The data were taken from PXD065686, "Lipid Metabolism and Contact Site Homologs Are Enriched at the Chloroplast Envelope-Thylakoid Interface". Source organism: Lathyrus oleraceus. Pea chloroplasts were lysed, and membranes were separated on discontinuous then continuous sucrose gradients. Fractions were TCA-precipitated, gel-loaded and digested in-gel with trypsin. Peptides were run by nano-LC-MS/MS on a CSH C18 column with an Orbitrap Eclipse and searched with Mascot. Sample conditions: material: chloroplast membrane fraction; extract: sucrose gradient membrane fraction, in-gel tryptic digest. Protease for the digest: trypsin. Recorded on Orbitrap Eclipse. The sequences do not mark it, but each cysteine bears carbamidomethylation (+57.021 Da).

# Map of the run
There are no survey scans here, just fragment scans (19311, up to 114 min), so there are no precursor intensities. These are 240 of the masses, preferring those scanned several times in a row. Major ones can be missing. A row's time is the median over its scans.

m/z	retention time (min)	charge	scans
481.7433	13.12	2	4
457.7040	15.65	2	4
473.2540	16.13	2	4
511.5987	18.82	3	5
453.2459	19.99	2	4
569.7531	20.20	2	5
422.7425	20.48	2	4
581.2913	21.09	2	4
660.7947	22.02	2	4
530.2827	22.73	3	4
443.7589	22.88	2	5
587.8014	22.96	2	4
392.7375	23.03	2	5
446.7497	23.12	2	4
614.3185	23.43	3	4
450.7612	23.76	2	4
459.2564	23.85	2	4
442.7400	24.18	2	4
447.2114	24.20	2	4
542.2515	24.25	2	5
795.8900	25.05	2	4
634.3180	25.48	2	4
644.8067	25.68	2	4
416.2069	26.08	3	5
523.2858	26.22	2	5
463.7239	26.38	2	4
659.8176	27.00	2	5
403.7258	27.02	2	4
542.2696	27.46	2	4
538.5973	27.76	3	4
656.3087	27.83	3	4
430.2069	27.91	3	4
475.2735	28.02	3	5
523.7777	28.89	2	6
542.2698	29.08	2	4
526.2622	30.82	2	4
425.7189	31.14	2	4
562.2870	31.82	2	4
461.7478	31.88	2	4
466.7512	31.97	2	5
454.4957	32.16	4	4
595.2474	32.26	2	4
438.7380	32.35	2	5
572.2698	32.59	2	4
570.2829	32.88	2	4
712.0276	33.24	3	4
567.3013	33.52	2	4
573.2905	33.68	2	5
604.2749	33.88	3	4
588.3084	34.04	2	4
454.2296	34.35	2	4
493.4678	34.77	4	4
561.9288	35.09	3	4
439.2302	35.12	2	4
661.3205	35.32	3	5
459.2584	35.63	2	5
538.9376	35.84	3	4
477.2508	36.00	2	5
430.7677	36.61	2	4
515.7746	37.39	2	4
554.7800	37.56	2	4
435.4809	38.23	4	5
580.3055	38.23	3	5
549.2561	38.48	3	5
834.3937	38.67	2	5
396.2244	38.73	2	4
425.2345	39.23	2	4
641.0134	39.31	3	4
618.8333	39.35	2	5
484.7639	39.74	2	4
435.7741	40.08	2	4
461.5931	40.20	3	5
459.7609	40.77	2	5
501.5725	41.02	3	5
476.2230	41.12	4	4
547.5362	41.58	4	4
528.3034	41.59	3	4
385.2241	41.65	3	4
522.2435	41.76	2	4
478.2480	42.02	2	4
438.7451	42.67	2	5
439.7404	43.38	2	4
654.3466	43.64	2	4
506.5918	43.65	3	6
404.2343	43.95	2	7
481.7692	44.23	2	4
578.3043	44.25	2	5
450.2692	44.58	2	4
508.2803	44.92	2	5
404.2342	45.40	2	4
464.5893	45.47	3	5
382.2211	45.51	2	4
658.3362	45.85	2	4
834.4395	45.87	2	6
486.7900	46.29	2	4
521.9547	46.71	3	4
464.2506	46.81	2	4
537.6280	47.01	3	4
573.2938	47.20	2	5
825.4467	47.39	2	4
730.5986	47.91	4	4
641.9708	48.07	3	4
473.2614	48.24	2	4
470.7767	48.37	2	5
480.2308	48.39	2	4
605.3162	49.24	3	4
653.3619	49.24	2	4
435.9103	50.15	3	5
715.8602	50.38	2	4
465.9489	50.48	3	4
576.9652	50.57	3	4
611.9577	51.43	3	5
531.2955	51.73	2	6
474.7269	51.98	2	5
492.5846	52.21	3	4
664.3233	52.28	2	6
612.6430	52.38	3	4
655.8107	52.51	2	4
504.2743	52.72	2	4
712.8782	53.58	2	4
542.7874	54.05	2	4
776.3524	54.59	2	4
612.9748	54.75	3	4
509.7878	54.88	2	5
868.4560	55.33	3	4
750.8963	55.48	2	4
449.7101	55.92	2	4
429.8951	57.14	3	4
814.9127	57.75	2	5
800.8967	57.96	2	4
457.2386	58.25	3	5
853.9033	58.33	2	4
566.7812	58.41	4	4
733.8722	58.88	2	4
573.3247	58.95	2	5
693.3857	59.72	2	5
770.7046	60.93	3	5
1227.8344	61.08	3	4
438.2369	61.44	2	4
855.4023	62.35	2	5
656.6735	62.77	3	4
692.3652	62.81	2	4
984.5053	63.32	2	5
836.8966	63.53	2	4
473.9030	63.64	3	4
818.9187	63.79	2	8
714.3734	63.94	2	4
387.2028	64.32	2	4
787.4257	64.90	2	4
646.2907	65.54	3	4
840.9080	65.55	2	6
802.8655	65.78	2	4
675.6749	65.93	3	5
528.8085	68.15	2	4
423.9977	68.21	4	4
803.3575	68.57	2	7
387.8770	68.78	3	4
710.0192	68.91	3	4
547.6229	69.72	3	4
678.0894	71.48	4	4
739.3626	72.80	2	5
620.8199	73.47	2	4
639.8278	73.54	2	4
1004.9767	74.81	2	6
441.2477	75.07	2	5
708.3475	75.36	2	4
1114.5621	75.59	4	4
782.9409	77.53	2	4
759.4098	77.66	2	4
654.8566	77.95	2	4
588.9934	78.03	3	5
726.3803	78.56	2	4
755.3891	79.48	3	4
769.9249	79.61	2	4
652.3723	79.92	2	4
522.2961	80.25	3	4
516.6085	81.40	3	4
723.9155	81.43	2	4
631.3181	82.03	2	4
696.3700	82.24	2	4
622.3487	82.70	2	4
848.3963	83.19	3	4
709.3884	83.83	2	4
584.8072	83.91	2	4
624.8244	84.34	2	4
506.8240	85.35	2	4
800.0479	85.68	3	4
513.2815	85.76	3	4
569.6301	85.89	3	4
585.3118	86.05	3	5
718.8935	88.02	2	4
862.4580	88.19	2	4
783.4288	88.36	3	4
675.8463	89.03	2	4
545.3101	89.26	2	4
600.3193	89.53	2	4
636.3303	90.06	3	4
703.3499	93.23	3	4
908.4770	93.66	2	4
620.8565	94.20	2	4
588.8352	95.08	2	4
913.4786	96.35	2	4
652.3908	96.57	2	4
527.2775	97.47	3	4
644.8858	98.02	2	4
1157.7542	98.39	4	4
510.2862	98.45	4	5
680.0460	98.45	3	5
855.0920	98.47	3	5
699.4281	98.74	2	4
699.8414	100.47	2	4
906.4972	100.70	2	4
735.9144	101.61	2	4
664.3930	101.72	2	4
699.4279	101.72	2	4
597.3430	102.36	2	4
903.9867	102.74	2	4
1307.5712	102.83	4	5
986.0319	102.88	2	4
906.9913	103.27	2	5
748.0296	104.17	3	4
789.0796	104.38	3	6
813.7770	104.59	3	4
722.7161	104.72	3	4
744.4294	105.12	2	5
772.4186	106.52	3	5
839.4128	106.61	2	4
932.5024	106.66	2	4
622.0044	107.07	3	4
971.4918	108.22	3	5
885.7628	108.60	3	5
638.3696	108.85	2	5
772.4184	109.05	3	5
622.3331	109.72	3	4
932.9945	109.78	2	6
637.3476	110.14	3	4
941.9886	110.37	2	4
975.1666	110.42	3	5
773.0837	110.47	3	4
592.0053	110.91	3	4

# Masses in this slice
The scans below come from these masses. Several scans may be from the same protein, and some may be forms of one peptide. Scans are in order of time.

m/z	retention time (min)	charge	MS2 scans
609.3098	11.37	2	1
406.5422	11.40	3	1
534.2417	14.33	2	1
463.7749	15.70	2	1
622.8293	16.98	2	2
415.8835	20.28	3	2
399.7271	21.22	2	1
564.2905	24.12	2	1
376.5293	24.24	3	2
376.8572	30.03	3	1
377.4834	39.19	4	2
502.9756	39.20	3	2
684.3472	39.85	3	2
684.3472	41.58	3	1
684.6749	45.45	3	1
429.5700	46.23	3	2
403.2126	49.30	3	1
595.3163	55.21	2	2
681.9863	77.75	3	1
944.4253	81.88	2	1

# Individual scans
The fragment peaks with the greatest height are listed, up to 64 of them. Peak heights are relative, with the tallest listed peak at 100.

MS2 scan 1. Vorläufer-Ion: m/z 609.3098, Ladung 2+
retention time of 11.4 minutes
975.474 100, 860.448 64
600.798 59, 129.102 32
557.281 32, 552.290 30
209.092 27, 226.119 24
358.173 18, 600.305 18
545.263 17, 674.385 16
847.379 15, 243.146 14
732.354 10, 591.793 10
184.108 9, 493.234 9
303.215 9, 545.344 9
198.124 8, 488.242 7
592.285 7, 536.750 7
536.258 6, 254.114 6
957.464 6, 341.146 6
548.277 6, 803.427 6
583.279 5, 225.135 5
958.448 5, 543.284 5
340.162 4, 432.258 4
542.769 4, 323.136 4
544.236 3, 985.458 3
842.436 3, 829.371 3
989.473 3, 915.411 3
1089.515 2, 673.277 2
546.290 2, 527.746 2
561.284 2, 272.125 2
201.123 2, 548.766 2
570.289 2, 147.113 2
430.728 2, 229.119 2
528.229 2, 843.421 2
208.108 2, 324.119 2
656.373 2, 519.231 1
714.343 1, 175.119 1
First choice: NKDGEELERK [99%]
From: Outer envelope protein 80 (KIW84_057916, A0A9D4X4X6)
Ions assigned: y1 +K = 147.11; y2 +R = 303.22; y3 +E = 432.26; y4 +L = 545.34; y5 +E = 674.39; y6 +E = 803.43; y7 +G = 860.45; y7++ = 430.73; y8 +D = 975.47; y8++ = 488.24; y9++ +K = 552.29; b2 +NK = 243.15; b3 +D = 358.17; b5 +GE = 544.24; b6 +E = 673.28; b8 +LE = 915.41; b9++ +R = 536.26; y1-H2O = 129.10; y5-H2O = 656.37; y7-H2O = 842.44; y7-NH3 = 843.42; y8-H2O = 957.46; y8-NH3 = 958.45; y9-H2O++ = 543.28; b2-H2O = 225.14; b2-NH3 = 226.12; b3-H2O = 340.16; b3-NH3 = 341.15; b9-NH3++ = 527.75; parent-H2O++ = 600.31; parent-NH3++ = 600.80

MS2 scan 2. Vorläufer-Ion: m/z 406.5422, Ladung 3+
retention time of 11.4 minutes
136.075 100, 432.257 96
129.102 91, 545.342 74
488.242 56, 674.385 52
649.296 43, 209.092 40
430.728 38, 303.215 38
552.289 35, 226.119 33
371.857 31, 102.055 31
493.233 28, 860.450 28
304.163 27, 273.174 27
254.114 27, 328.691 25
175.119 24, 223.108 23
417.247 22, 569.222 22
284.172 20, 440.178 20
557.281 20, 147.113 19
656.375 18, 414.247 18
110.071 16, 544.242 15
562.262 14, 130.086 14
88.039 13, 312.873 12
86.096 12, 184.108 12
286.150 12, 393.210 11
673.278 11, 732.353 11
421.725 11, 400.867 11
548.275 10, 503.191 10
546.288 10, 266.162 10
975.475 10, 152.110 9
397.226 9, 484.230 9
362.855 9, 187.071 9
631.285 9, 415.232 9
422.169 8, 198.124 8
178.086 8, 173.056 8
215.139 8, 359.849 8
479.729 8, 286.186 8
The same neutral mass as scan 1, in a different charge state and at about the same time. Shared peaks include that scan's y3, y4, y5, y7, y7++, y8, y8++ and y9++.
First choice: NKDGEELERK [99%]
From: Outer envelope protein 80 (KIW84_057916, A0A9D4X4X6)
Ions assigned: y1 +K = 147.11; y2 +R = 303.22; y2++ = 152.11; y3 +E = 432.26; y4 +L = 545.34; y4++ = 273.17; y5 +E = 674.39; y7 +GE = 860.45; y7++ = 430.73; y8 +D = 975.48; y8++ = 488.24; y9++ +K = 552.29; b5 = 544.24; b6 +E = 673.28; y1-H2O = 129.10; y1-NH3 = 130.09; y2-NH3 = 286.19; y3-H2O = 414.25; y3-NH3 = 415.23; y5-H2O = 656.38; y5-H2O++ = 328.69; y6-H2O++ = 393.21; y7-H2O++ = 421.73; y8-NH3++ = 479.73; b2-NH3 = 226.12; parent-NH3+++ = 400.87; int(DG) = 173.06; int(GE) = 187.07; int(ER) = 286.15; imm. L/I = 86.10; imm. D = 88.04; imm. E = 102.06

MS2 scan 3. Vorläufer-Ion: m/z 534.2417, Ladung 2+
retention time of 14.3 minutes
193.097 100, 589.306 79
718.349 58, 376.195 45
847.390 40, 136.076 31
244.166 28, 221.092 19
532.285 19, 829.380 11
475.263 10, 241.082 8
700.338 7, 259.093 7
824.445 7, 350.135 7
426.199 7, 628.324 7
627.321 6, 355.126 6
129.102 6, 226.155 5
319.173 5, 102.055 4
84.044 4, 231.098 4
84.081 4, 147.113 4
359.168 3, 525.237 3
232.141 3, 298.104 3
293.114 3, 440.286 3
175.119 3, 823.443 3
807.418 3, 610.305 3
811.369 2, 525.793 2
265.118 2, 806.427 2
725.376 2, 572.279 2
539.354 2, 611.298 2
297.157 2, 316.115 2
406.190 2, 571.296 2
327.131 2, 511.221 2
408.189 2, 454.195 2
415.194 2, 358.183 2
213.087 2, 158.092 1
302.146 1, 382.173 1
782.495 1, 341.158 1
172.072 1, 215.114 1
First choice: GYEEGGVGSGR [99%]
From: Outer envelope protein 80 (KIW84_057916, A0A9D4X4X6)
Ions assigned: y1 +R = 175.12; y2 +G = 232.14; y3 +S = 319.17; y4 +G = 376.20; y5 +V = 475.26; y6 +G = 532.29; y7 +G = 589.31; y8 +E = 718.35; y9 +E = 847.39; b2 +GY = 221.09; b3 +E = 350.14; y1-NH3 = 158.09; y2-NH3 = 215.11; y3-NH3 = 302.15; y4-H2O = 358.18; y4-NH3 = 359.17; y7-H2O = 571.30; y7-NH3 = 572.28; y8-H2O = 700.34; y9-H2O = 829.38; y9-H2O++ = 415.19; a2 = 193.10; parent-H2O++ = 525.24; int(EE-CO) = 231.10; int(EE-H2O) = 241.08; int(EE) = 259.09; int(YE-CO) = 265.12; int(YE) = 293.11; int(EEG-H2O) = 298.10; int(EEG) = 316.12; imm. E-H2O = 84.04; imm. E = 102.06; imm. Y = 136.08
Probable co-eluting peptide: GNNNKVPVPK (2+, m/z 533.80): y1 = 147.11; b2 = 172.07; y2 = 244.17; y4 = 440.29; y5 = 539.35; b6 = 627.32; b8 = 823.44

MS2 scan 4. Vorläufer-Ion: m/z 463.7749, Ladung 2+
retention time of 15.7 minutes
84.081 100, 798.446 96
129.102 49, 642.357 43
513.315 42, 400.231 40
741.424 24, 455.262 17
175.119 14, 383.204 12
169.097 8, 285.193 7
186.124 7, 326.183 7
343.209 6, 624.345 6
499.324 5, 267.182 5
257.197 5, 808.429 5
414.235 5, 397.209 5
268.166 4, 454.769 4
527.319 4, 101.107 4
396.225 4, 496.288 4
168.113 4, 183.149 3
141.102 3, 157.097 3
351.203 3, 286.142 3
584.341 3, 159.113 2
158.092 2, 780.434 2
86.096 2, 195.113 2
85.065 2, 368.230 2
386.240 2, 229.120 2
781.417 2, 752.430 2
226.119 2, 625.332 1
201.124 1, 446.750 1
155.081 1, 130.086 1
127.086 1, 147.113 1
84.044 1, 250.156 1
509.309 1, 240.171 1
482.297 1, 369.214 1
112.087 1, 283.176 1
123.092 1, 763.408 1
First choice: KGVEIGPAR [99%]
From: Outer envelope protein 80 (KIW84_057916, A0A9D4X4X6)
Ions assigned: y1 +R = 175.12; y3 +PA = 343.21; y4 +G = 400.23; y5 +I = 513.32; y6 +E = 642.36; y7 +V = 741.42; y8 +G = 798.45; b2 +KG = 186.12; b3 +V = 285.19; b4 +E = 414.24; b5 +I = 527.32; b6 +G = 584.34; b8 +PA = 752.43; y1-NH3 = 158.09; y3-NH3 = 326.18; y4-NH3 = 383.20; y5-NH3 = 496.29; y6-H2O = 624.35; y6-NH3 = 625.33; y8-H2O = 780.43; y8-NH3 = 781.42; b2-H2O = 168.11; b2-NH3 = 169.10; b3-H2O = 267.18; b3-NH3 = 268.17; b4-H2O = 396.23; b4-NH3 = 397.21; b5-H2O = 509.31; a1 = 101.11; a3 = 257.20; a4 = 386.24; a5 = 499.32; parent-H2O++ = 454.77; parent-NH3++ = 455.26; int(GP-CO) = 127.09; int(GV-CO) = 129.10; int(GP) = 155.08; int(GV) = 157.10; int(VE-CO) = 201.12; int(GPA) = 226.12; int(VE) = 229.12; int(GVE) = 286.14; imm. E-H2O = 84.04; imm. K-NH3 = 84.08; imm. L/I = 86.10; imm. R-NH3 = 112.09

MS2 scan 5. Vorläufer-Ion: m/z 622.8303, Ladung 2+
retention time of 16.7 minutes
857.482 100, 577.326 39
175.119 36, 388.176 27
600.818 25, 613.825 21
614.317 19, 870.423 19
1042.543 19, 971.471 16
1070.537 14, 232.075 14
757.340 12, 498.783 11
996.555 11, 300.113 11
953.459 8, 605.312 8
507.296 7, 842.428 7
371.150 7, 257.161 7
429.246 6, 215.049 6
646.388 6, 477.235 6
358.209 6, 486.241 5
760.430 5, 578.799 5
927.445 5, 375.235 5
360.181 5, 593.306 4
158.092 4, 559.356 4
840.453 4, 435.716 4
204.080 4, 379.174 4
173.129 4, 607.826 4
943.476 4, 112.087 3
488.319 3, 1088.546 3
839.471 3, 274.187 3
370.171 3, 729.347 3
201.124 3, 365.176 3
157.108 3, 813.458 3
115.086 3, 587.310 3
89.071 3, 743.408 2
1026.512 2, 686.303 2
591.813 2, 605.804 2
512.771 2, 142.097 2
First choice: ACRPNSALTVR [99%]
From: Outer envelope protein 80 (KIW84_057916, A0A9D4X4X6)
Ions assigned: y1 +R = 175.12; y2 +V = 274.19; y3 +T = 375.24; y4 +L = 488.32; y5 +A = 559.36; y6 +S = 646.39; y7 +N = 760.43; y8 +P = 857.48; y8++ = 429.25; y9++ +R = 507.30; y10++ +C = 587.31; b2 +AC = 232.08; b3 +R = 388.18; b6 +PNS = 686.30; b7 +A = 757.34; b7++ = 379.17; b8 +L = 870.42; b8++ = 435.72; b9 +T = 971.47; b9++ = 486.24; b10 +V = 1070.54; y1-H2O = 157.11; y1-NH3 = 158.09; y2-NH3 = 257.16; y3-NH3 = 358.21; y7-NH3 = 743.41; y8-H2O = 839.47; y8-NH3 = 840.45; y9-NH3 = 996.56; y9-NH3++ = 498.78; y10-NH3++ = 578.80; b3-NH3 = 371.15; b9-H2O = 953.46; b9-H2O++ = 477.24; a2 = 204.08; a3 = 360.18; a7 = 729.35; a8 = 842.43; a9 = 943.48; a10 = 1042.54; parent-H2O++ = 613.83; parent-NH3++ = 614.32; int(TV-CO) = 173.13; int(TV) = 201.12; int(PNSA) = 370.17; imm. R-NH3 = 112.09

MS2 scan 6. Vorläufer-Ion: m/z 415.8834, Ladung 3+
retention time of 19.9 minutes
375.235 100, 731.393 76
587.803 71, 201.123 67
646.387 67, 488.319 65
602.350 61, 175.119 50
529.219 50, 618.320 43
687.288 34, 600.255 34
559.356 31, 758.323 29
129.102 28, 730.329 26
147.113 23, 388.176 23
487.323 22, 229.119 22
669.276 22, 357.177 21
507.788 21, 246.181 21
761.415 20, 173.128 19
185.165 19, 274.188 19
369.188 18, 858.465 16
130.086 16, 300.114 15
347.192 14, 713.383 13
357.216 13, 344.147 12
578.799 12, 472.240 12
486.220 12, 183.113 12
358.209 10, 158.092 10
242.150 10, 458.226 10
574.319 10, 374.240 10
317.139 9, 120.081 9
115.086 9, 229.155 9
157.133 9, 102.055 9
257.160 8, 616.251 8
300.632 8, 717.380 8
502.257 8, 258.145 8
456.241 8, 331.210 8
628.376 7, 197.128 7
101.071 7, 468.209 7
Compared with scan 5, this peptide measures about 0.98 Da heavier. Recurring here: that scan's b3, y1, y2, y3, y4, y5 and y6. Moved by the same mass, divided by the ion's charge: that scan's b6 to 687.29, b7 to 758.32, y7 to 761.42, y8 to 858.47, y9++ to 507.79.
First choice: ACRPN(+0.98)SALTVR [99%]
From: Outer envelope protein 80 (KIW84_057916, A0A9D4X4X6)
Ions assigned: y1 +R = 175.12; y2 +V = 274.19; y3 +T = 375.24; y4 +L = 488.32; y5 +A = 559.36; y6 +S = 646.39; y7 +N(+0.98) = 761.42; y8 +P = 858.47; y9++ +R = 507.79; y10++ +C = 587.80; b3 +ACR = 388.18; b5 +PN(+0.98) = 600.26; b5++ = 300.63; b6 +S = 687.29; b6++ = 344.15; b7 +A = 758.32; y1-NH3 = 158.09; y2-NH3 = 257.16; y3-NH3 = 358.21; y6-H2O = 628.38; y10-H2O++ = 578.80; b6-H2O = 669.28; a7 = 730.33; int(TV-CO) = 173.13; int(TV-H2O) = 183.11; int(TV) = 201.12; int(CR) = 317.14; int(RPN(+0.98)) = 369.19; int(CRPN(+0.98)) = 529.22

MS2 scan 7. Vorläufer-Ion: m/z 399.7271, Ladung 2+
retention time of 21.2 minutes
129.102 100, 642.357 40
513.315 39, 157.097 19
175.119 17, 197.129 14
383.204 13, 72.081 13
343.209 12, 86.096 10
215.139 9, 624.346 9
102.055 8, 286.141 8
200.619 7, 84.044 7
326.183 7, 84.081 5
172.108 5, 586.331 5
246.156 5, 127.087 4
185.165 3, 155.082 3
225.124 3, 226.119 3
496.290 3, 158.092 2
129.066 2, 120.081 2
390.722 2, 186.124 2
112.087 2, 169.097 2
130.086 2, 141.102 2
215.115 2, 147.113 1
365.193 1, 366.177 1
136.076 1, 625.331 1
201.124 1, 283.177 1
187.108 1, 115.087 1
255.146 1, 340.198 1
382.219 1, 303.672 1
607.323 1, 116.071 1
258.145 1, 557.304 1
Compared with scan 4, the neutral mass is about 128.10 Da lighter. Shared peaks include scan 4's y1, y3, y5 and y6. Shifted by that mass: scan 4's b3 to 157.10 (b2 here), b4 to 286.14 (b3 here).
First choice: GVEIGPAR [99%]
From: Outer envelope protein 80 (KIW84_057916, A0A9D4X4X6)
Ions assigned: y1 +R = 175.12; y2 +A = 246.16; y3 +P = 343.21; y4++ +G = 200.62; y5 +I = 513.32; y6 +E = 642.36; b2 +GV = 157.10; b3 +E = 286.14; y1-NH3 = 158.09; y3-NH3 = 326.18; y4-H2O = 382.22; y4-NH3 = 383.20; y5-NH3 = 496.29; y6-NH3 = 625.33; a2 = 129.10; a3 = 258.15; parent-H2O++ = 390.72; int(GP-CO) = 127.09; int(PA-CO) = 141.10; int(GP) = 155.08; int(PA) = 169.10; int(GPA) = 226.12; imm. V = 72.08; imm. E-H2O = 84.04; imm. L/I = 86.10; imm. E = 102.06; imm. R-NH3 = 112.09

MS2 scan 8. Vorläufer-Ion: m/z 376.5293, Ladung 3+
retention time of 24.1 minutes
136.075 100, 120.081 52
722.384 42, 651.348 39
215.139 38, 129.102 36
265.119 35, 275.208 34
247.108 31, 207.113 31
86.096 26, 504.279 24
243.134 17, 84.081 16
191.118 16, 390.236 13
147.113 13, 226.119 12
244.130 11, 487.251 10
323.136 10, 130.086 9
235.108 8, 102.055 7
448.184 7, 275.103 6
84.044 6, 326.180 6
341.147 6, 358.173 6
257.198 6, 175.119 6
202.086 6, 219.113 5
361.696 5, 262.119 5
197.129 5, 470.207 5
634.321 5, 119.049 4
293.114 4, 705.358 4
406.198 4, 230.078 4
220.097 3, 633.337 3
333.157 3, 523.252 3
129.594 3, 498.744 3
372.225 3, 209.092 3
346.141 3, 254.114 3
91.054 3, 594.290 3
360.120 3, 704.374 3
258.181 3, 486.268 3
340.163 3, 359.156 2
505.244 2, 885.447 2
First choice: LEYAFNDKK [99%]
From: Outer envelope protein 80 (KIW84_057916, A0A9D4X4X6)
Ions assigned: y1 +K = 147.11; y2 +K = 275.21; y3 +D = 390.24; y4 +N = 504.28; y5 +F = 651.35; y5++ = 326.18; y6 +A = 722.38; y6++ = 361.70; y7 +Y = 885.45; b2 +LE = 243.13; b3 +Y = 406.20; y1-H2O = 129.10; y1-NH3 = 130.09; y2-H2O = 257.20; y2-NH3 = 258.18; y2-NH3++ = 129.59; y3-H2O = 372.23; y4-H2O = 486.27; y4-NH3 = 487.25; y4-NH3++ = 244.13; y5-H2O = 633.34; y5-NH3 = 634.32; y6-H2O = 704.37; y6-NH3 = 705.36; y8-H2O++ = 498.74; a2 = 215.14; int(AF-CO) = 191.12; int(YA-CO) = 207.11; int(AF) = 219.11; int(ND) = 230.08; int(YA) = 235.11; int(FN) = 262.12; int(EY-CO) = 265.12; int(EY-H2O) = 275.10; int(EY) = 293.11; int(AFN) = 333.16; int(NDK) = 358.17; int(AFND) = 448.18; int(FNDK) = 505.24; imm. E-H2O = 84.04; imm. K-NH3 = 84.08; imm. L/I = 86.10; imm. E = 102.06; imm. F = 120.08; imm. Y = 136.08

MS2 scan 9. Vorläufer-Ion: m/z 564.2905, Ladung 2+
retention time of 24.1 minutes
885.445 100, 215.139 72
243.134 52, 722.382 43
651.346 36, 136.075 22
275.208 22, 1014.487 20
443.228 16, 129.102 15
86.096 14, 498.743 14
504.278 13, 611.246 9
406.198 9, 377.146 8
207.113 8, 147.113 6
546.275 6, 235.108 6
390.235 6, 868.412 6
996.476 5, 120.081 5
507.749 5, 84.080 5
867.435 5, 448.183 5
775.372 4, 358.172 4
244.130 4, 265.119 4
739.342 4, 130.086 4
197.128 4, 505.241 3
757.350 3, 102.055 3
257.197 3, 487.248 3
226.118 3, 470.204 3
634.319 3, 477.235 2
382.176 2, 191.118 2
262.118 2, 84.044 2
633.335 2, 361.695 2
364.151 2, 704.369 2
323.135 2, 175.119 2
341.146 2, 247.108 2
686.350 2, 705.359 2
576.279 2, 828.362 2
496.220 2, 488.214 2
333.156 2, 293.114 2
The same neutral mass as scan 8, at another charge and at about the same time. Recurring here: scan 8's y1, y2, y3, y4, y5, y6, y6++ and y7.
First choice: LEYAFNDKK [99%]
From: Outer envelope protein 80 (KIW84_057916, A0A9D4X4X6)
Ions assigned: y1 +K = 147.11; y2 +K = 275.21; y3 +D = 390.24; y4 +N = 504.28; y5 +F = 651.35; y6 +A = 722.38; y6++ = 361.70; y7 +Y = 885.45; y7++ = 443.23; y8 +E = 1014.49; y8++ = 507.75; b2 +LE = 243.13; b3 +Y = 406.20; b4 +A = 477.24; y1-H2O = 129.10; y1-NH3 = 130.09; y2-H2O = 257.20; y4-NH3 = 487.25; y4-NH3++ = 244.13; y5-H2O = 633.34; y5-NH3 = 634.32; y6-H2O = 704.37; y6-NH3 = 705.36; y7-H2O = 867.44; y7-NH3 = 868.41; y8-H2O = 996.48; y8-H2O++ = 498.74; a2 = 215.14; int(YA-CO) = 207.11; int(YA) = 235.11; int(FN) = 262.12; int(EY-CO) = 265.12; int(EY) = 293.11; int(AFN) = 333.16; int(NDK) = 358.17; int(EYA) = 364.15; int(FND) = 377.15; int(YAF) = 382.18; int(AFND) = 448.18; int(YAFN) = 496.22; int(FNDK) = 505.24; imm. E-H2O = 84.04; imm. K-NH3 = 84.08; imm. L/I = 86.10; imm. E = 102.06; imm. F = 120.08; imm. Y = 136.08

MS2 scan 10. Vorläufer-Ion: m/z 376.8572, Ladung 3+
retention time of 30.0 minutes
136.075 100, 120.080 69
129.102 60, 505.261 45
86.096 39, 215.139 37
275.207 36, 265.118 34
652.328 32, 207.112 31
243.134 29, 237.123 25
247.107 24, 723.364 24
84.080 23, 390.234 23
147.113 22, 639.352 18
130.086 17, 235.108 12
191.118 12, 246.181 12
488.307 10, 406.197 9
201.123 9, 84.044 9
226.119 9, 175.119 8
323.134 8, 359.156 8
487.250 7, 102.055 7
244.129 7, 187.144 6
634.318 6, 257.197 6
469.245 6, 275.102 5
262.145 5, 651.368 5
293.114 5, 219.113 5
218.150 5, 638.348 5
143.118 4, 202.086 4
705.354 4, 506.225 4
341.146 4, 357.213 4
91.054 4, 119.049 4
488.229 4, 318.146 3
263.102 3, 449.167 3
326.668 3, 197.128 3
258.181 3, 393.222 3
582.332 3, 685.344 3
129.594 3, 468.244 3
Relative to scan 9, this peptide measures about 0.98 Da heavier. Shared peaks include that scan's b2, b3, y1, y2 and y3. Moved by the same mass: that scan's y4 to 505.26, y5 to 652.33, y6 to 723.36.
First choice: LEYAFN(+0.98)DKK [99%]
From: Outer envelope protein 80 (KIW84_057916, A0A9D4X4X6)
Ions assigned: y1 +K = 147.11; y2 +K = 275.21; y3 +D = 390.23; y4 +N(+0.98) = 505.26; y5 +F = 652.33; y5++ = 326.67; y6 +A = 723.36; b2 +LE = 243.13; b3 +Y = 406.20; y1-H2O = 129.10; y1-NH3 = 130.09; y2-H2O = 257.20; y2-NH3 = 258.18; y2-NH3++ = 129.59; y4-H2O = 487.25; y4-NH3 = 488.23; y4-H2O++ = 244.13; y5-H2O = 634.32; y6-H2O = 705.35; a2 = 215.14; int(AF-CO) = 191.12; int(YA-CO) = 207.11; int(AF) = 219.11; int(YA) = 235.11; int(FN(+0.98)) = 263.10; int(EY-CO) = 265.12; int(EY-H2O) = 275.10; int(EY) = 293.11; int(N(+0.98)DK) = 359.16; int(AFN(+0.98)D) = 449.17; int(FN(+0.98)DK) = 506.23; imm. E-H2O = 84.04; imm. K-NH3 = 84.08; imm. L/I = 86.10; imm. E = 102.06; imm. F = 120.08; imm. Y = 136.08

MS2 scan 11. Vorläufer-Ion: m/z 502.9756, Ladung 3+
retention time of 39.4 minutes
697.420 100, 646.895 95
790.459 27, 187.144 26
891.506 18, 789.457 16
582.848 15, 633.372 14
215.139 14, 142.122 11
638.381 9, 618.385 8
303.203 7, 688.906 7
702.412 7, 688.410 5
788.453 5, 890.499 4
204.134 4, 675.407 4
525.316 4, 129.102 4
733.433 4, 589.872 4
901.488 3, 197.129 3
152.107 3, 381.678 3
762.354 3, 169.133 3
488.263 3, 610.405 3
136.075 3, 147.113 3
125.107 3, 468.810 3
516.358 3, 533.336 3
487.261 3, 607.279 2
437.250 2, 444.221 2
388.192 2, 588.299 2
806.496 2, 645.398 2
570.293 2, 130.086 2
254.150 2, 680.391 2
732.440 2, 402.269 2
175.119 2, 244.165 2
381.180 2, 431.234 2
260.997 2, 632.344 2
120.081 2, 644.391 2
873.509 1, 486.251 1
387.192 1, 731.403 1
First choice: ITGGIELGRPIRPK [99%]
From: Outer envelope protein 80 (KIW84_057916, A0A9D4X4X6)
Ions assigned: y1 +K = 147.11; y2 +P = 244.17; y5 +PIR = 610.41; y8++ +LGR = 468.81; y9++ +E = 533.34; y10++ +I = 589.87; y11++ +G = 618.39; y12++ +G = 646.90; y13++ +T = 697.42; b2 +IT = 215.14; y1-H2O = 129.10; y1-NH3 = 130.09; y7-NH3 = 806.50; y12-NH3++ = 638.38; y13-H2O++ = 688.41; y13-NH3++ = 688.91; b2-H2O = 197.13; b3-H2O = 254.15; a2 = 187.14

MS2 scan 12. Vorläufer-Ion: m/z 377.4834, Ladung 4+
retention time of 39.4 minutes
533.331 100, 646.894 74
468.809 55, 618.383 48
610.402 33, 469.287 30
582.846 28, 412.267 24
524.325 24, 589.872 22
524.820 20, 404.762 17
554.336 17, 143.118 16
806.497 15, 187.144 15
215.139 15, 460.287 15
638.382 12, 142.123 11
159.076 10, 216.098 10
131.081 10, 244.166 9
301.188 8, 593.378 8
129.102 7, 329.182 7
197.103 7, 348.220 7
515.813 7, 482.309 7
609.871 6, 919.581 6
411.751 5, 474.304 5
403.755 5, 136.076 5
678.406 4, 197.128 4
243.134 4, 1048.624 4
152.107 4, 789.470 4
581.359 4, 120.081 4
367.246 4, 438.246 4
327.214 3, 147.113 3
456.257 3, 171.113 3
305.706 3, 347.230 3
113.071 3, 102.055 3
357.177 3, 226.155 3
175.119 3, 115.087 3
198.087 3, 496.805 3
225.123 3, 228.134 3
Same neutral mass as scan 11, at another charge and at about the same time. Shared peaks include scan 11's y1, y2, y5, y8++, y9++, y10++, y11++ and y12++.
First choice: ITGGIELGRPIRPK [99%]
From: Outer envelope protein 80 (KIW84_057916, A0A9D4X4X6)
Ions assigned: y1 +K = 147.11; y2 +P = 244.17; y5 +PIR = 610.40; y5++ = 305.71; y7++ +GR = 412.27; y8++ +L = 468.81; y9++ +E = 533.33; y10++ +I = 589.87; y11++ +G = 618.38; y12++ +G = 646.89; b2 +IT = 215.14; b4 +GG = 329.18; y1-H2O = 129.10; y2-H2O = 226.16; y5-NH3 = 593.38; y7-NH3 = 806.50; y7-NH3++ = 403.76; y8-NH3 = 919.58; y9-NH3 = 1048.62; y9-H2O++ = 524.33; y9-NH3++ = 524.82; y10-NH3++ = 581.36; y11-NH3++ = 609.87; y12-NH3++ = 638.38; b2-H2O = 197.13; a2 = 187.14; a4 = 301.19; int(TG-CO) = 131.08; int(GI-CO) = 143.12; int(TG) = 159.08; int(GI) = 171.11; int(TGG-H2O) = 198.09; int(TGG) = 216.10; int(IE-H2O) = 225.12; int(GGI) = 228.13; int(IE) = 243.13; int(LGR) = 327.21; int(GGIE) = 357.18; int(RPI) = 367.25; int(ELGR) = 456.26; imm. E = 102.06

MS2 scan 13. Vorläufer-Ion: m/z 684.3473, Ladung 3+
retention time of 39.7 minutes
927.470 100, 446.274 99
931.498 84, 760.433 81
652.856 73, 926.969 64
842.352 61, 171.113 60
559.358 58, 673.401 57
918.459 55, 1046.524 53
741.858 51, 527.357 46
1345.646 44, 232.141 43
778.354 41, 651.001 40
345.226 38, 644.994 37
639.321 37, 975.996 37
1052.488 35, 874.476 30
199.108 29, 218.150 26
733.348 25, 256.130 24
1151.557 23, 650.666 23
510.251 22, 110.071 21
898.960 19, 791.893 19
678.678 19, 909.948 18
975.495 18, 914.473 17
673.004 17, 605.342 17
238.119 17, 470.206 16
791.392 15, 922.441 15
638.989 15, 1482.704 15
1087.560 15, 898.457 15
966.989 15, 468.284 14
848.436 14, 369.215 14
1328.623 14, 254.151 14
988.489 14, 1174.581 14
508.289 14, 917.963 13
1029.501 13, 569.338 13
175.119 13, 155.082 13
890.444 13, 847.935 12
First choice: TPGTIVHGNQDGNSNLTIGR [70%]; or TPGTLVHGNQDGNSNLTIGR [30%]
From: Outer envelope protein 80 (KIW84_057916, A0A9D4X4X6)
Ions assigned (best match): y1 +R = 175.12; y2 +G = 232.14; y3 +I = 345.23; y4 +T = 446.27; y5 +L = 559.36; y6 +N = 673.40; y7 +S = 760.43; y8 +N = 874.48; y9 +G = 931.50; y10 +D = 1046.52; y11 +Q = 1174.58; y13 +GN = 1345.65; y14 +H = 1482.70; y14++ = 741.86; y15++ +V = 791.39; y16++ +I = 847.94; y17++ +T = 898.46; y18++ +G = 926.97; y19++ +P = 975.50; y19+++ = 650.67; b2 +TP = 199.11; b3 +G = 256.13; y9-NH3 = 914.47; y10-NH3 = 1029.50; y13-NH3 = 1328.62; y14-NH3++ = 733.35; y18-H2O++ = 917.96; y18-NH3++ = 918.46; y19-NH3++ = 966.99; b3-H2O = 238.12; b10-NH3 = 988.49; a2 = 171.11; parent-NH3+++ = 678.68; int(PG) = 155.08; int(PGTI) = 369.22; int(PGTIV) = 468.28; int(PGTIVH) = 605.34; imm. H = 110.07; y19+++ M+1 = 651.00; y15++ M+1 = 791.89; y16++ M+1 = 848.44; y17++ M+1 = 898.96; y18++ M+1 = 927.47; y19++ M+1 = 976.00
Probable co-eluting peptide: RPYYM(+15.99)DPLVAK (2+, m/z 684.85): y2 = 218.15; y5 = 527.36; b6 = 842.35; b8 = 1052.49; b9 = 1151.56

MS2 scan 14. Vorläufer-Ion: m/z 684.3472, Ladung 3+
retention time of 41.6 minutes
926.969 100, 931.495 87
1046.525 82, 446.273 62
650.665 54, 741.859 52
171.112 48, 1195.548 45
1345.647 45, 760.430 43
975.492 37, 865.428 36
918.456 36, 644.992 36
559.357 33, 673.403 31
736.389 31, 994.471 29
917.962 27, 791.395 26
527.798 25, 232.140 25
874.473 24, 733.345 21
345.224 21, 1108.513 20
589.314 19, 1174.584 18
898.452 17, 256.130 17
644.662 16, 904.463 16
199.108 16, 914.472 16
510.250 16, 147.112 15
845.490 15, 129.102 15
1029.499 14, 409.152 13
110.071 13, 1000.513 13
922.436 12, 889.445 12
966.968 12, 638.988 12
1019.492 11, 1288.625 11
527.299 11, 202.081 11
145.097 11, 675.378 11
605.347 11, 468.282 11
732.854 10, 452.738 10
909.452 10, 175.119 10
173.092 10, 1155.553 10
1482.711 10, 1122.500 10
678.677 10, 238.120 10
First choice: TPGTIVHGNQDGNSNLTIGR [70%]; or TPGTLVHGNQDGNSNLTIGR [30%]
From: Outer envelope protein 80 (KIW84_057916, A0A9D4X4X6)
Ions assigned (best match): y1 +R = 175.12; y2 +G = 232.14; y3 +I = 345.22; y4 +T = 446.27; y5 +L = 559.36; y6 +N = 673.40; y7 +S = 760.43; y8 +N = 874.47; y9 +G = 931.50; y10 +D = 1046.53; y11 +Q = 1174.58; y12 +N = 1288.63; y13 +G = 1345.65; y14 +H = 1482.71; y14++ = 741.86; y15++ +V = 791.40; y17++ +TI = 898.45; y18++ +G = 926.97; y19++ +P = 975.49; y19+++ = 650.67; b2 +TP = 199.11; b3 +G = 256.13; y9-NH3 = 914.47; y10-NH3 = 1029.50; y14-H2O++ = 732.85; y14-NH3++ = 733.35; y17-H2O++ = 889.45; y18-H2O++ = 917.96; y18-NH3++ = 918.46; y19-NH3++ = 966.97; b3-H2O = 238.12; a2 = 171.11; parent-NH3+++ = 678.68; int(NS) = 202.08; int(PGTIV) = 468.28; imm. H = 110.07

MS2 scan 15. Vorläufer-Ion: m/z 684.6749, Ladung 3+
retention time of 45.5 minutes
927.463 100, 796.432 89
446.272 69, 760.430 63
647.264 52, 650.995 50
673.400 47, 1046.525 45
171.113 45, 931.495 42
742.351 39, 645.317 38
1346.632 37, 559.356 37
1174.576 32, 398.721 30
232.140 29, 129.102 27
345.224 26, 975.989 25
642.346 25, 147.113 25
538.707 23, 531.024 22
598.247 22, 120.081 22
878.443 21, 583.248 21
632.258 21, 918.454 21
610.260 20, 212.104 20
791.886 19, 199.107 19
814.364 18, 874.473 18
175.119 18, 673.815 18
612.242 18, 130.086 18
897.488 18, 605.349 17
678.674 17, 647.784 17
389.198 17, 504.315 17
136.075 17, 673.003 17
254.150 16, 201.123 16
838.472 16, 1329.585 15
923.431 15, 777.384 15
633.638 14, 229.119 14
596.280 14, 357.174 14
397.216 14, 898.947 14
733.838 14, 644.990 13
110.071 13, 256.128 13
First choice: TPGTIVHGN(+0.98)QDGNSNLTIGR [90%]; or TPGTLVHGN(+0.98)QDGNSNLTIGR [10%]
From: Outer envelope protein 80 (KIW84_057916, A0A9D4X4X6)
Ions assigned (best match): y1 +R = 175.12; y2 +G = 232.14; y3 +I = 345.22; y4 +T = 446.27; y5 +L = 559.36; y6 +N = 673.40; y7 +S = 760.43; y8 +N = 874.47; y9 +G = 931.50; y10 +D = 1046.53; y11 +Q = 1174.58; y12++ +N(+0.98) = 645.32; y13 +G = 1346.63; y13++ = 673.82; y14++ +H = 742.35; y15++ +V = 791.89; y17++ +TI = 898.95; y18++ +G = 927.46; y19++ +P = 975.99; y19+++ = 651.00; b2 +TP = 199.11; b3 +G = 256.13; b4 +T = 357.17; b9 = 878.44; y13-NH3 = 1329.59; y14-NH3++ = 733.84; y18-H2O++ = 918.45; a2 = 171.11; parent-H2O+++ = 678.67; imm. H = 110.07

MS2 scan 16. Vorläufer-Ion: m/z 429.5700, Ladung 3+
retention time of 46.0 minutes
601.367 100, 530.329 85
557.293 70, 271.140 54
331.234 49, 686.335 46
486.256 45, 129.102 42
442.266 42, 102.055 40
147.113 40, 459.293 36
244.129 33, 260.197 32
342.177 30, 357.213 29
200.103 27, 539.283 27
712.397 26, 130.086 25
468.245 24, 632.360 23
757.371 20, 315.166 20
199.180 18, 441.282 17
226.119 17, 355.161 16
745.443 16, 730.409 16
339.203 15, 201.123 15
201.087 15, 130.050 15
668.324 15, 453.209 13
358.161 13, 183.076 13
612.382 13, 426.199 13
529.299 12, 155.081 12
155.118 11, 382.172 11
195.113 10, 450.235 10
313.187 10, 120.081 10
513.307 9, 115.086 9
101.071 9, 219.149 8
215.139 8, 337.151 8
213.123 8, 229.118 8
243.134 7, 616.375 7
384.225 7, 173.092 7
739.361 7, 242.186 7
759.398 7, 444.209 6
First choice: KDLEAEAAQALK [99%]
From: Outer envelope protein 80 (KIW84_057916, A0A9D4X4X6)
Ions assigned: y1 +K = 147.11; y2 +L = 260.20; y3 +A = 331.23; y4 +Q = 459.29; y5 +A = 530.33; y6 +A = 601.37; y7 +E = 730.41; b2 +KD = 244.13; b3 +L = 357.21; b4 +E = 486.26; b5 +A = 557.29; b6 +E = 686.34; b7 +A = 757.37; y1-H2O = 129.10; y1-NH3 = 130.09; y2-H2O = 242.19; y4-H2O = 441.28; y4-NH3 = 442.27; y5-NH3 = 513.31; y7-H2O = 712.40; b2-H2O = 226.12; b3-H2O = 339.20; b4-H2O = 468.25; b5-H2O = 539.28; b6-H2O = 668.32; b7-H2O = 739.36; a5 = 529.30; int(EA-CO) = 173.09; int(EA-H2O) = 183.08; int(AQ) = 200.10; int(EA) = 201.09; int(DL-CO) = 201.12; int(LE-CO) = 215.14; int(DL) = 229.12; int(LE) = 243.13; int(AAQ) = 271.14; int(QAL) = 313.19; int(AAQA) = 342.18; int(DLE) = 358.16; int(AQAL) = 384.23; imm. Q = 101.07; imm. E = 102.06

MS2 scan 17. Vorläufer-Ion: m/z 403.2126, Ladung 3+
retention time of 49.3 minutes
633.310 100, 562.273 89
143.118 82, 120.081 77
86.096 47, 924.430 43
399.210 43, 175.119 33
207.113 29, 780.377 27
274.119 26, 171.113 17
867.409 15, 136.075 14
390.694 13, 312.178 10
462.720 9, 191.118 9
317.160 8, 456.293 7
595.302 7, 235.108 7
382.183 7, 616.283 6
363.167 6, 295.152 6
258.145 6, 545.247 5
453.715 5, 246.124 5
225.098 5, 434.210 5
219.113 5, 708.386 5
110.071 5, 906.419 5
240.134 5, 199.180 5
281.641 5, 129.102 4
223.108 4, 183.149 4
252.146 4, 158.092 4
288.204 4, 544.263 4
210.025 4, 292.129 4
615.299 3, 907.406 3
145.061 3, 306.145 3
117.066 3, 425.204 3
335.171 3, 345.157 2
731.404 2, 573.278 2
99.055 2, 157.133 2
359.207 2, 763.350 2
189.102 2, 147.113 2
First choice: GLIGSFAYSHR [99%]
From: Outer envelope protein 80 (KIW84_057916, A0A9D4X4X6)
Ions assigned: y1 +R = 175.12; y2 +H = 312.18; y3 +S = 399.21; y4 +Y = 562.27; y4++ = 281.64; y5 +A = 633.31; y5++ = 317.16; y6 +F = 780.38; y6++ = 390.69; y7 +S = 867.41; y7++ = 434.21; y8 +G = 924.43; y8++ = 462.72; b2 +GL = 171.11; y1-NH3 = 158.09; y2-NH3 = 295.15; y3-NH3 = 382.18; y4-H2O = 544.26; y4-NH3 = 545.25; y5-H2O = 615.30; y5-NH3 = 616.28; y6-NH3 = 763.35; y7-H2O++ = 425.20; y8-H2O = 906.42; y8-NH3 = 907.41; y8-H2O++ = 453.72; a2 = 143.12; int(GS-CO) = 117.07; int(GS) = 145.06; int(FA-CO) = 191.12; int(SF-CO) = 207.11; int(FA) = 219.11; int(SH) = 225.10; int(SF) = 235.11; int(IGS-H2O) = 240.13; int(IGS) = 258.15; int(GSF-H2O) = 274.12; int(GSF) = 292.13; int(SFA) = 306.15; int(GSFA) = 363.17; imm. L/I = 86.10; imm. H = 110.07; imm. F = 120.08; imm. Y = 136.08

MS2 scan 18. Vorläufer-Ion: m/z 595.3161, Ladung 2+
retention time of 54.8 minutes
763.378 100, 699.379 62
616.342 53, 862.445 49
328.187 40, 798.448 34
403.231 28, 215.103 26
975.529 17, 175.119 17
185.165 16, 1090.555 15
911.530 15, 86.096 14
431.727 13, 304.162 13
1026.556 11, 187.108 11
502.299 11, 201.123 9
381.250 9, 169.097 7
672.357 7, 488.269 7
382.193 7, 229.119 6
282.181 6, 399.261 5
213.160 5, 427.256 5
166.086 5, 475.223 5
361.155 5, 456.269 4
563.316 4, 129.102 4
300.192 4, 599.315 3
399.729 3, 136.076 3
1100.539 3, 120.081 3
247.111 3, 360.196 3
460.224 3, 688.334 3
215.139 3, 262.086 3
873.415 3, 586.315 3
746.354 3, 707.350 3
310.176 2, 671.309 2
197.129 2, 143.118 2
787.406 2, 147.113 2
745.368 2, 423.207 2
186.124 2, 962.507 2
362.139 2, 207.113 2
First choice: VDLVM(+15.99)NVVER [99%]
From: Outer envelope protein 80 (KIW84_057916, A0A9D4X4X6)
Ions assigned: y1 +R = 175.12; y2 +E = 304.16; y3 +V = 403.23; y4 +V = 502.30; y5 +N = 616.34; y6 +M(+15.99) = 763.38; y6++ = 382.19; y7 +V = 862.45; y7++ = 431.73; y8 +L = 975.53; y8++ = 488.27; y9 +D = 1090.56; b2 +VD = 215.10; b3 +L = 328.19; b4 +V = 427.26; b6 +M(+15.99)N = 688.33; b7 +V = 787.41; y5-NH3 = 599.32; y6-CH4SO = 699.38; y6-H2O = 745.37; y6-NH3 = 746.35; y7-CH4SO = 798.45; y7-CH4SO++ = 399.73; y8-CH4SO = 911.53; y8-CH4SO++ = 456.27; y9-CH4SO = 1026.56; b3-H2O = 310.18; b6-NH3 = 671.31; a2 = 187.11; a3 = 300.19; a4 = 399.26; parent-CH4SO++ = 563.32; parent-H2O++ = 586.32; int(LV-CO) = 185.17; int(DL-CO) = 201.12; int(LV) = 213.16; int(DL) = 229.12; int(VM(+15.99)) = 247.11; int(M(+15.99)N) = 262.09; int(LVM(+15.99)) = 360.20; int(VM(+15.99)N) = 361.16; int(VM(+15.99)NV) = 460.22; int(DLVM(+15.99)) = 475.22; imm. L/I = 86.10

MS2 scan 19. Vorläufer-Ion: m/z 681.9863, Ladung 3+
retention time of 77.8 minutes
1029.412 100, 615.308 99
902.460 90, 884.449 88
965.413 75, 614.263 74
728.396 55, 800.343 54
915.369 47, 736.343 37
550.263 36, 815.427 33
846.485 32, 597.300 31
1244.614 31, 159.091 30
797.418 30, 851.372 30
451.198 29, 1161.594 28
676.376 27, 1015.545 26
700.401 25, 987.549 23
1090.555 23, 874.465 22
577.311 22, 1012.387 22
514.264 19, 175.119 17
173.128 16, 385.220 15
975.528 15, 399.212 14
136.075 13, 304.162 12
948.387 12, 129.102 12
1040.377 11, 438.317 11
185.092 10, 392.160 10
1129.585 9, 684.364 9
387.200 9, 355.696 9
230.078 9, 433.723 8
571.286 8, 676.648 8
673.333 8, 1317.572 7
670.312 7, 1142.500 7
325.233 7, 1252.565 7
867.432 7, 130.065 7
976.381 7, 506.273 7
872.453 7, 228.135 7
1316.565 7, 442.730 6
First choice: RLDETISSINDWYM(+15.99)ER [99%]
From: Outer envelope protein 80 (KIW84_057916, A0A9D4X4X6)
Ions assigned: y1 +R = 175.12; y2 +E = 304.16; y3 +M(+15.99) = 451.20; y4 +Y = 614.26; y5 +W = 800.34; y6 +D = 915.37; y7 +N = 1029.41; y8 +I = 1142.50; y10 +SS = 1316.57; b3 +RLD = 385.22; b4 +E = 514.26; b5 +T = 615.31; b6 +I = 728.40; b7 +S = 815.43; b8 +S = 902.46; b9 +I = 1015.55; b10 +N = 1129.59; b11 +D = 1244.61; y3-CH4SO = 387.20; y4-CH4SO = 550.26; y5-CH4SO = 736.34; y5-NH3++ = 392.16; y6-CH4SO = 851.37; y7-CH4SO = 965.41; y7-NH3 = 1012.39; y10-CH4SO = 1252.57; b5-H2O = 597.30; b6-H2O++ = 355.70; b7-H2O = 797.42; b7-H2O++ = 399.21; b8-H2O = 884.45; b8-H2O++ = 442.73; a6 = 700.40; a8 = 874.47; a9 = 987.55; int(IN) = 228.14; int(ND) = 230.08; imm. Y = 136.08; imm. W = 159.09; y10 M+1 = 1317.57

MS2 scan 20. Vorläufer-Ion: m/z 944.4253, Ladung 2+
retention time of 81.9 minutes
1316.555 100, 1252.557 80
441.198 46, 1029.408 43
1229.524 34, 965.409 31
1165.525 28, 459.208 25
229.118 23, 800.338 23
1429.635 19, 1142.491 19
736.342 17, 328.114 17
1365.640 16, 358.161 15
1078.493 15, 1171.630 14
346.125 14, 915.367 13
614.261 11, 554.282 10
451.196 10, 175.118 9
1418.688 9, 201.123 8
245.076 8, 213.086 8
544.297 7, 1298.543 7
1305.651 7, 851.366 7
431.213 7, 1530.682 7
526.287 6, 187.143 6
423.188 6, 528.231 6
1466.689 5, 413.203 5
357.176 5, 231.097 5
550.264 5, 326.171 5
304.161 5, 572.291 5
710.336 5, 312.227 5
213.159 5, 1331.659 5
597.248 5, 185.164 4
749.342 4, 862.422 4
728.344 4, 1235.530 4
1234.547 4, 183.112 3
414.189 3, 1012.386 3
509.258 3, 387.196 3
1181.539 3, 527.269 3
Relative to scan 19, this peptide measures about 156.10 Da lighter. Shared peaks include that scan's y2, y3, y4, y5, y6, y7, y8 and y10. Shifted by that mass: scan 19's b3 to 229.12 (b2 here), b4 to 358.16 (b3 here), b5 to 459.21 (b4 here), b6 to 572.29 (b5 here).
First choice: LDETISSINDWYM(+15.99)ER [99%]
From: Outer envelope protein 80 (KIW84_057916, A0A9D4X4X6)
Ions assigned: y1 +R = 175.12; y2 +E = 304.16; y3 +M(+15.99) = 451.20; y4 +Y = 614.26; y5 +W = 800.34; y6 +D = 915.37; y7 +N = 1029.41; y8 +I = 1142.49; y9 +S = 1229.52; y10 +S = 1316.56; y11 +I = 1429.64; y12 +T = 1530.68; b2 +LD = 229.12; b3 +E = 358.16; b4 +T = 459.21; b5 +I = 572.29; y3-CH4SO = 387.20; y4-CH4SO = 550.26; y5-CH4SO = 736.34; y6-CH4SO = 851.37; y7-CH4SO = 965.41; y7-NH3 = 1012.39; y8-CH4SO = 1078.49; y9-CH4SO = 1165.53; y10-CH4SO = 1252.56; y10-H2O = 1298.54; y11-CH4SO = 1365.64; y12-CH4SO = 1466.69; b4-H2O = 441.20; b5-H2O = 554.28; b7-H2O = 728.34; a2 = 201.12; a4 = 431.21; a5 = 544.30; int(ET-H2O) = 213.09; int(ET) = 231.10; int(DE) = 245.08; int(DET-H2O) = 328.11; int(DET) = 346.13

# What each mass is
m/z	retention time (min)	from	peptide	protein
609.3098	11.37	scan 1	NKDGEELERK	Outer envelope protein 80 (A0A9D4X4X6)
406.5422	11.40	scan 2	NKDGEELERK	Outer envelope protein 80 (A0A9D4X4X6)
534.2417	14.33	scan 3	GYEEGGVGSGR	Outer envelope protein 80 (A0A9D4X4X6)
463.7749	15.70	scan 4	KGVEIGPAR	Outer envelope protein 80 (A0A9D4X4X6)
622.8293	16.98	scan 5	ACRPNSALTVR	Outer envelope protein 80 (A0A9D4X4X6)
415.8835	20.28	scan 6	ACRPN(+0.98)SALTVR	Outer envelope protein 80 (A0A9D4X4X6)
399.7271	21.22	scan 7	GVEIGPAR	Outer envelope protein 80 (A0A9D4X4X6)
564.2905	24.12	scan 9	LEYAFNDKK	Outer envelope protein 80 (A0A9D4X4X6)
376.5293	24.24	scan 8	LEYAFNDKK	Outer envelope protein 80 (A0A9D4X4X6)
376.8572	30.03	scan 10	LEYAFN(+0.98)DKK	Outer envelope protein 80 (A0A9D4X4X6)
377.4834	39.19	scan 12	ITGGIELGRPIRPK	Outer envelope protein 80 (A0A9D4X4X6)
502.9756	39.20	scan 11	ITGGIELGRPIRPK	Outer envelope protein 80 (A0A9D4X4X6)
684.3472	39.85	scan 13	TPGTIVHGNQDGNSNLTIGR (I or L uncertain)	Outer envelope protein 80 (A0A9D4X4X6)
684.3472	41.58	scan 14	TPGTIVHGNQDGNSNLTIGR (I or L uncertain)	Outer envelope protein 80 (A0A9D4X4X6)
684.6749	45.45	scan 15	TPGTIVHGN(+0.98)QDGNSNLTIGR	Outer envelope protein 80 (A0A9D4X4X6)
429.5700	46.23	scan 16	KDLEAEAAQALK	Outer envelope protein 80 (A0A9D4X4X6)
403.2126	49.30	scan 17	GLIGSFAYSHR	Outer envelope protein 80 (A0A9D4X4X6)
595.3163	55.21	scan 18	VDLVM(+15.99)NVVER	Outer envelope protein 80 (A0A9D4X4X6)
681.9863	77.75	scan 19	RLDETISSINDWYM(+15.99)ER	Outer envelope protein 80 (A0A9D4X4X6)
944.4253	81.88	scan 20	LDETISSINDWYM(+15.99)ER	Outer envelope protein 80 (A0A9D4X4X6)

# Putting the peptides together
- Scans 1, 2, 3, 4, 5, 6, 7, 8, 9, 10, 11, 12, 13, 14, 15, 16, 17, 18, 19 and 20: 13 peptides of Outer envelope protein 80 (KIW84_057916, A0A9D4X4X6). These scans cover residues 140-171, 244-259, 355-364, 386-396, 445-478, 565-573, 603-613 and 680-688 of its 700 residues.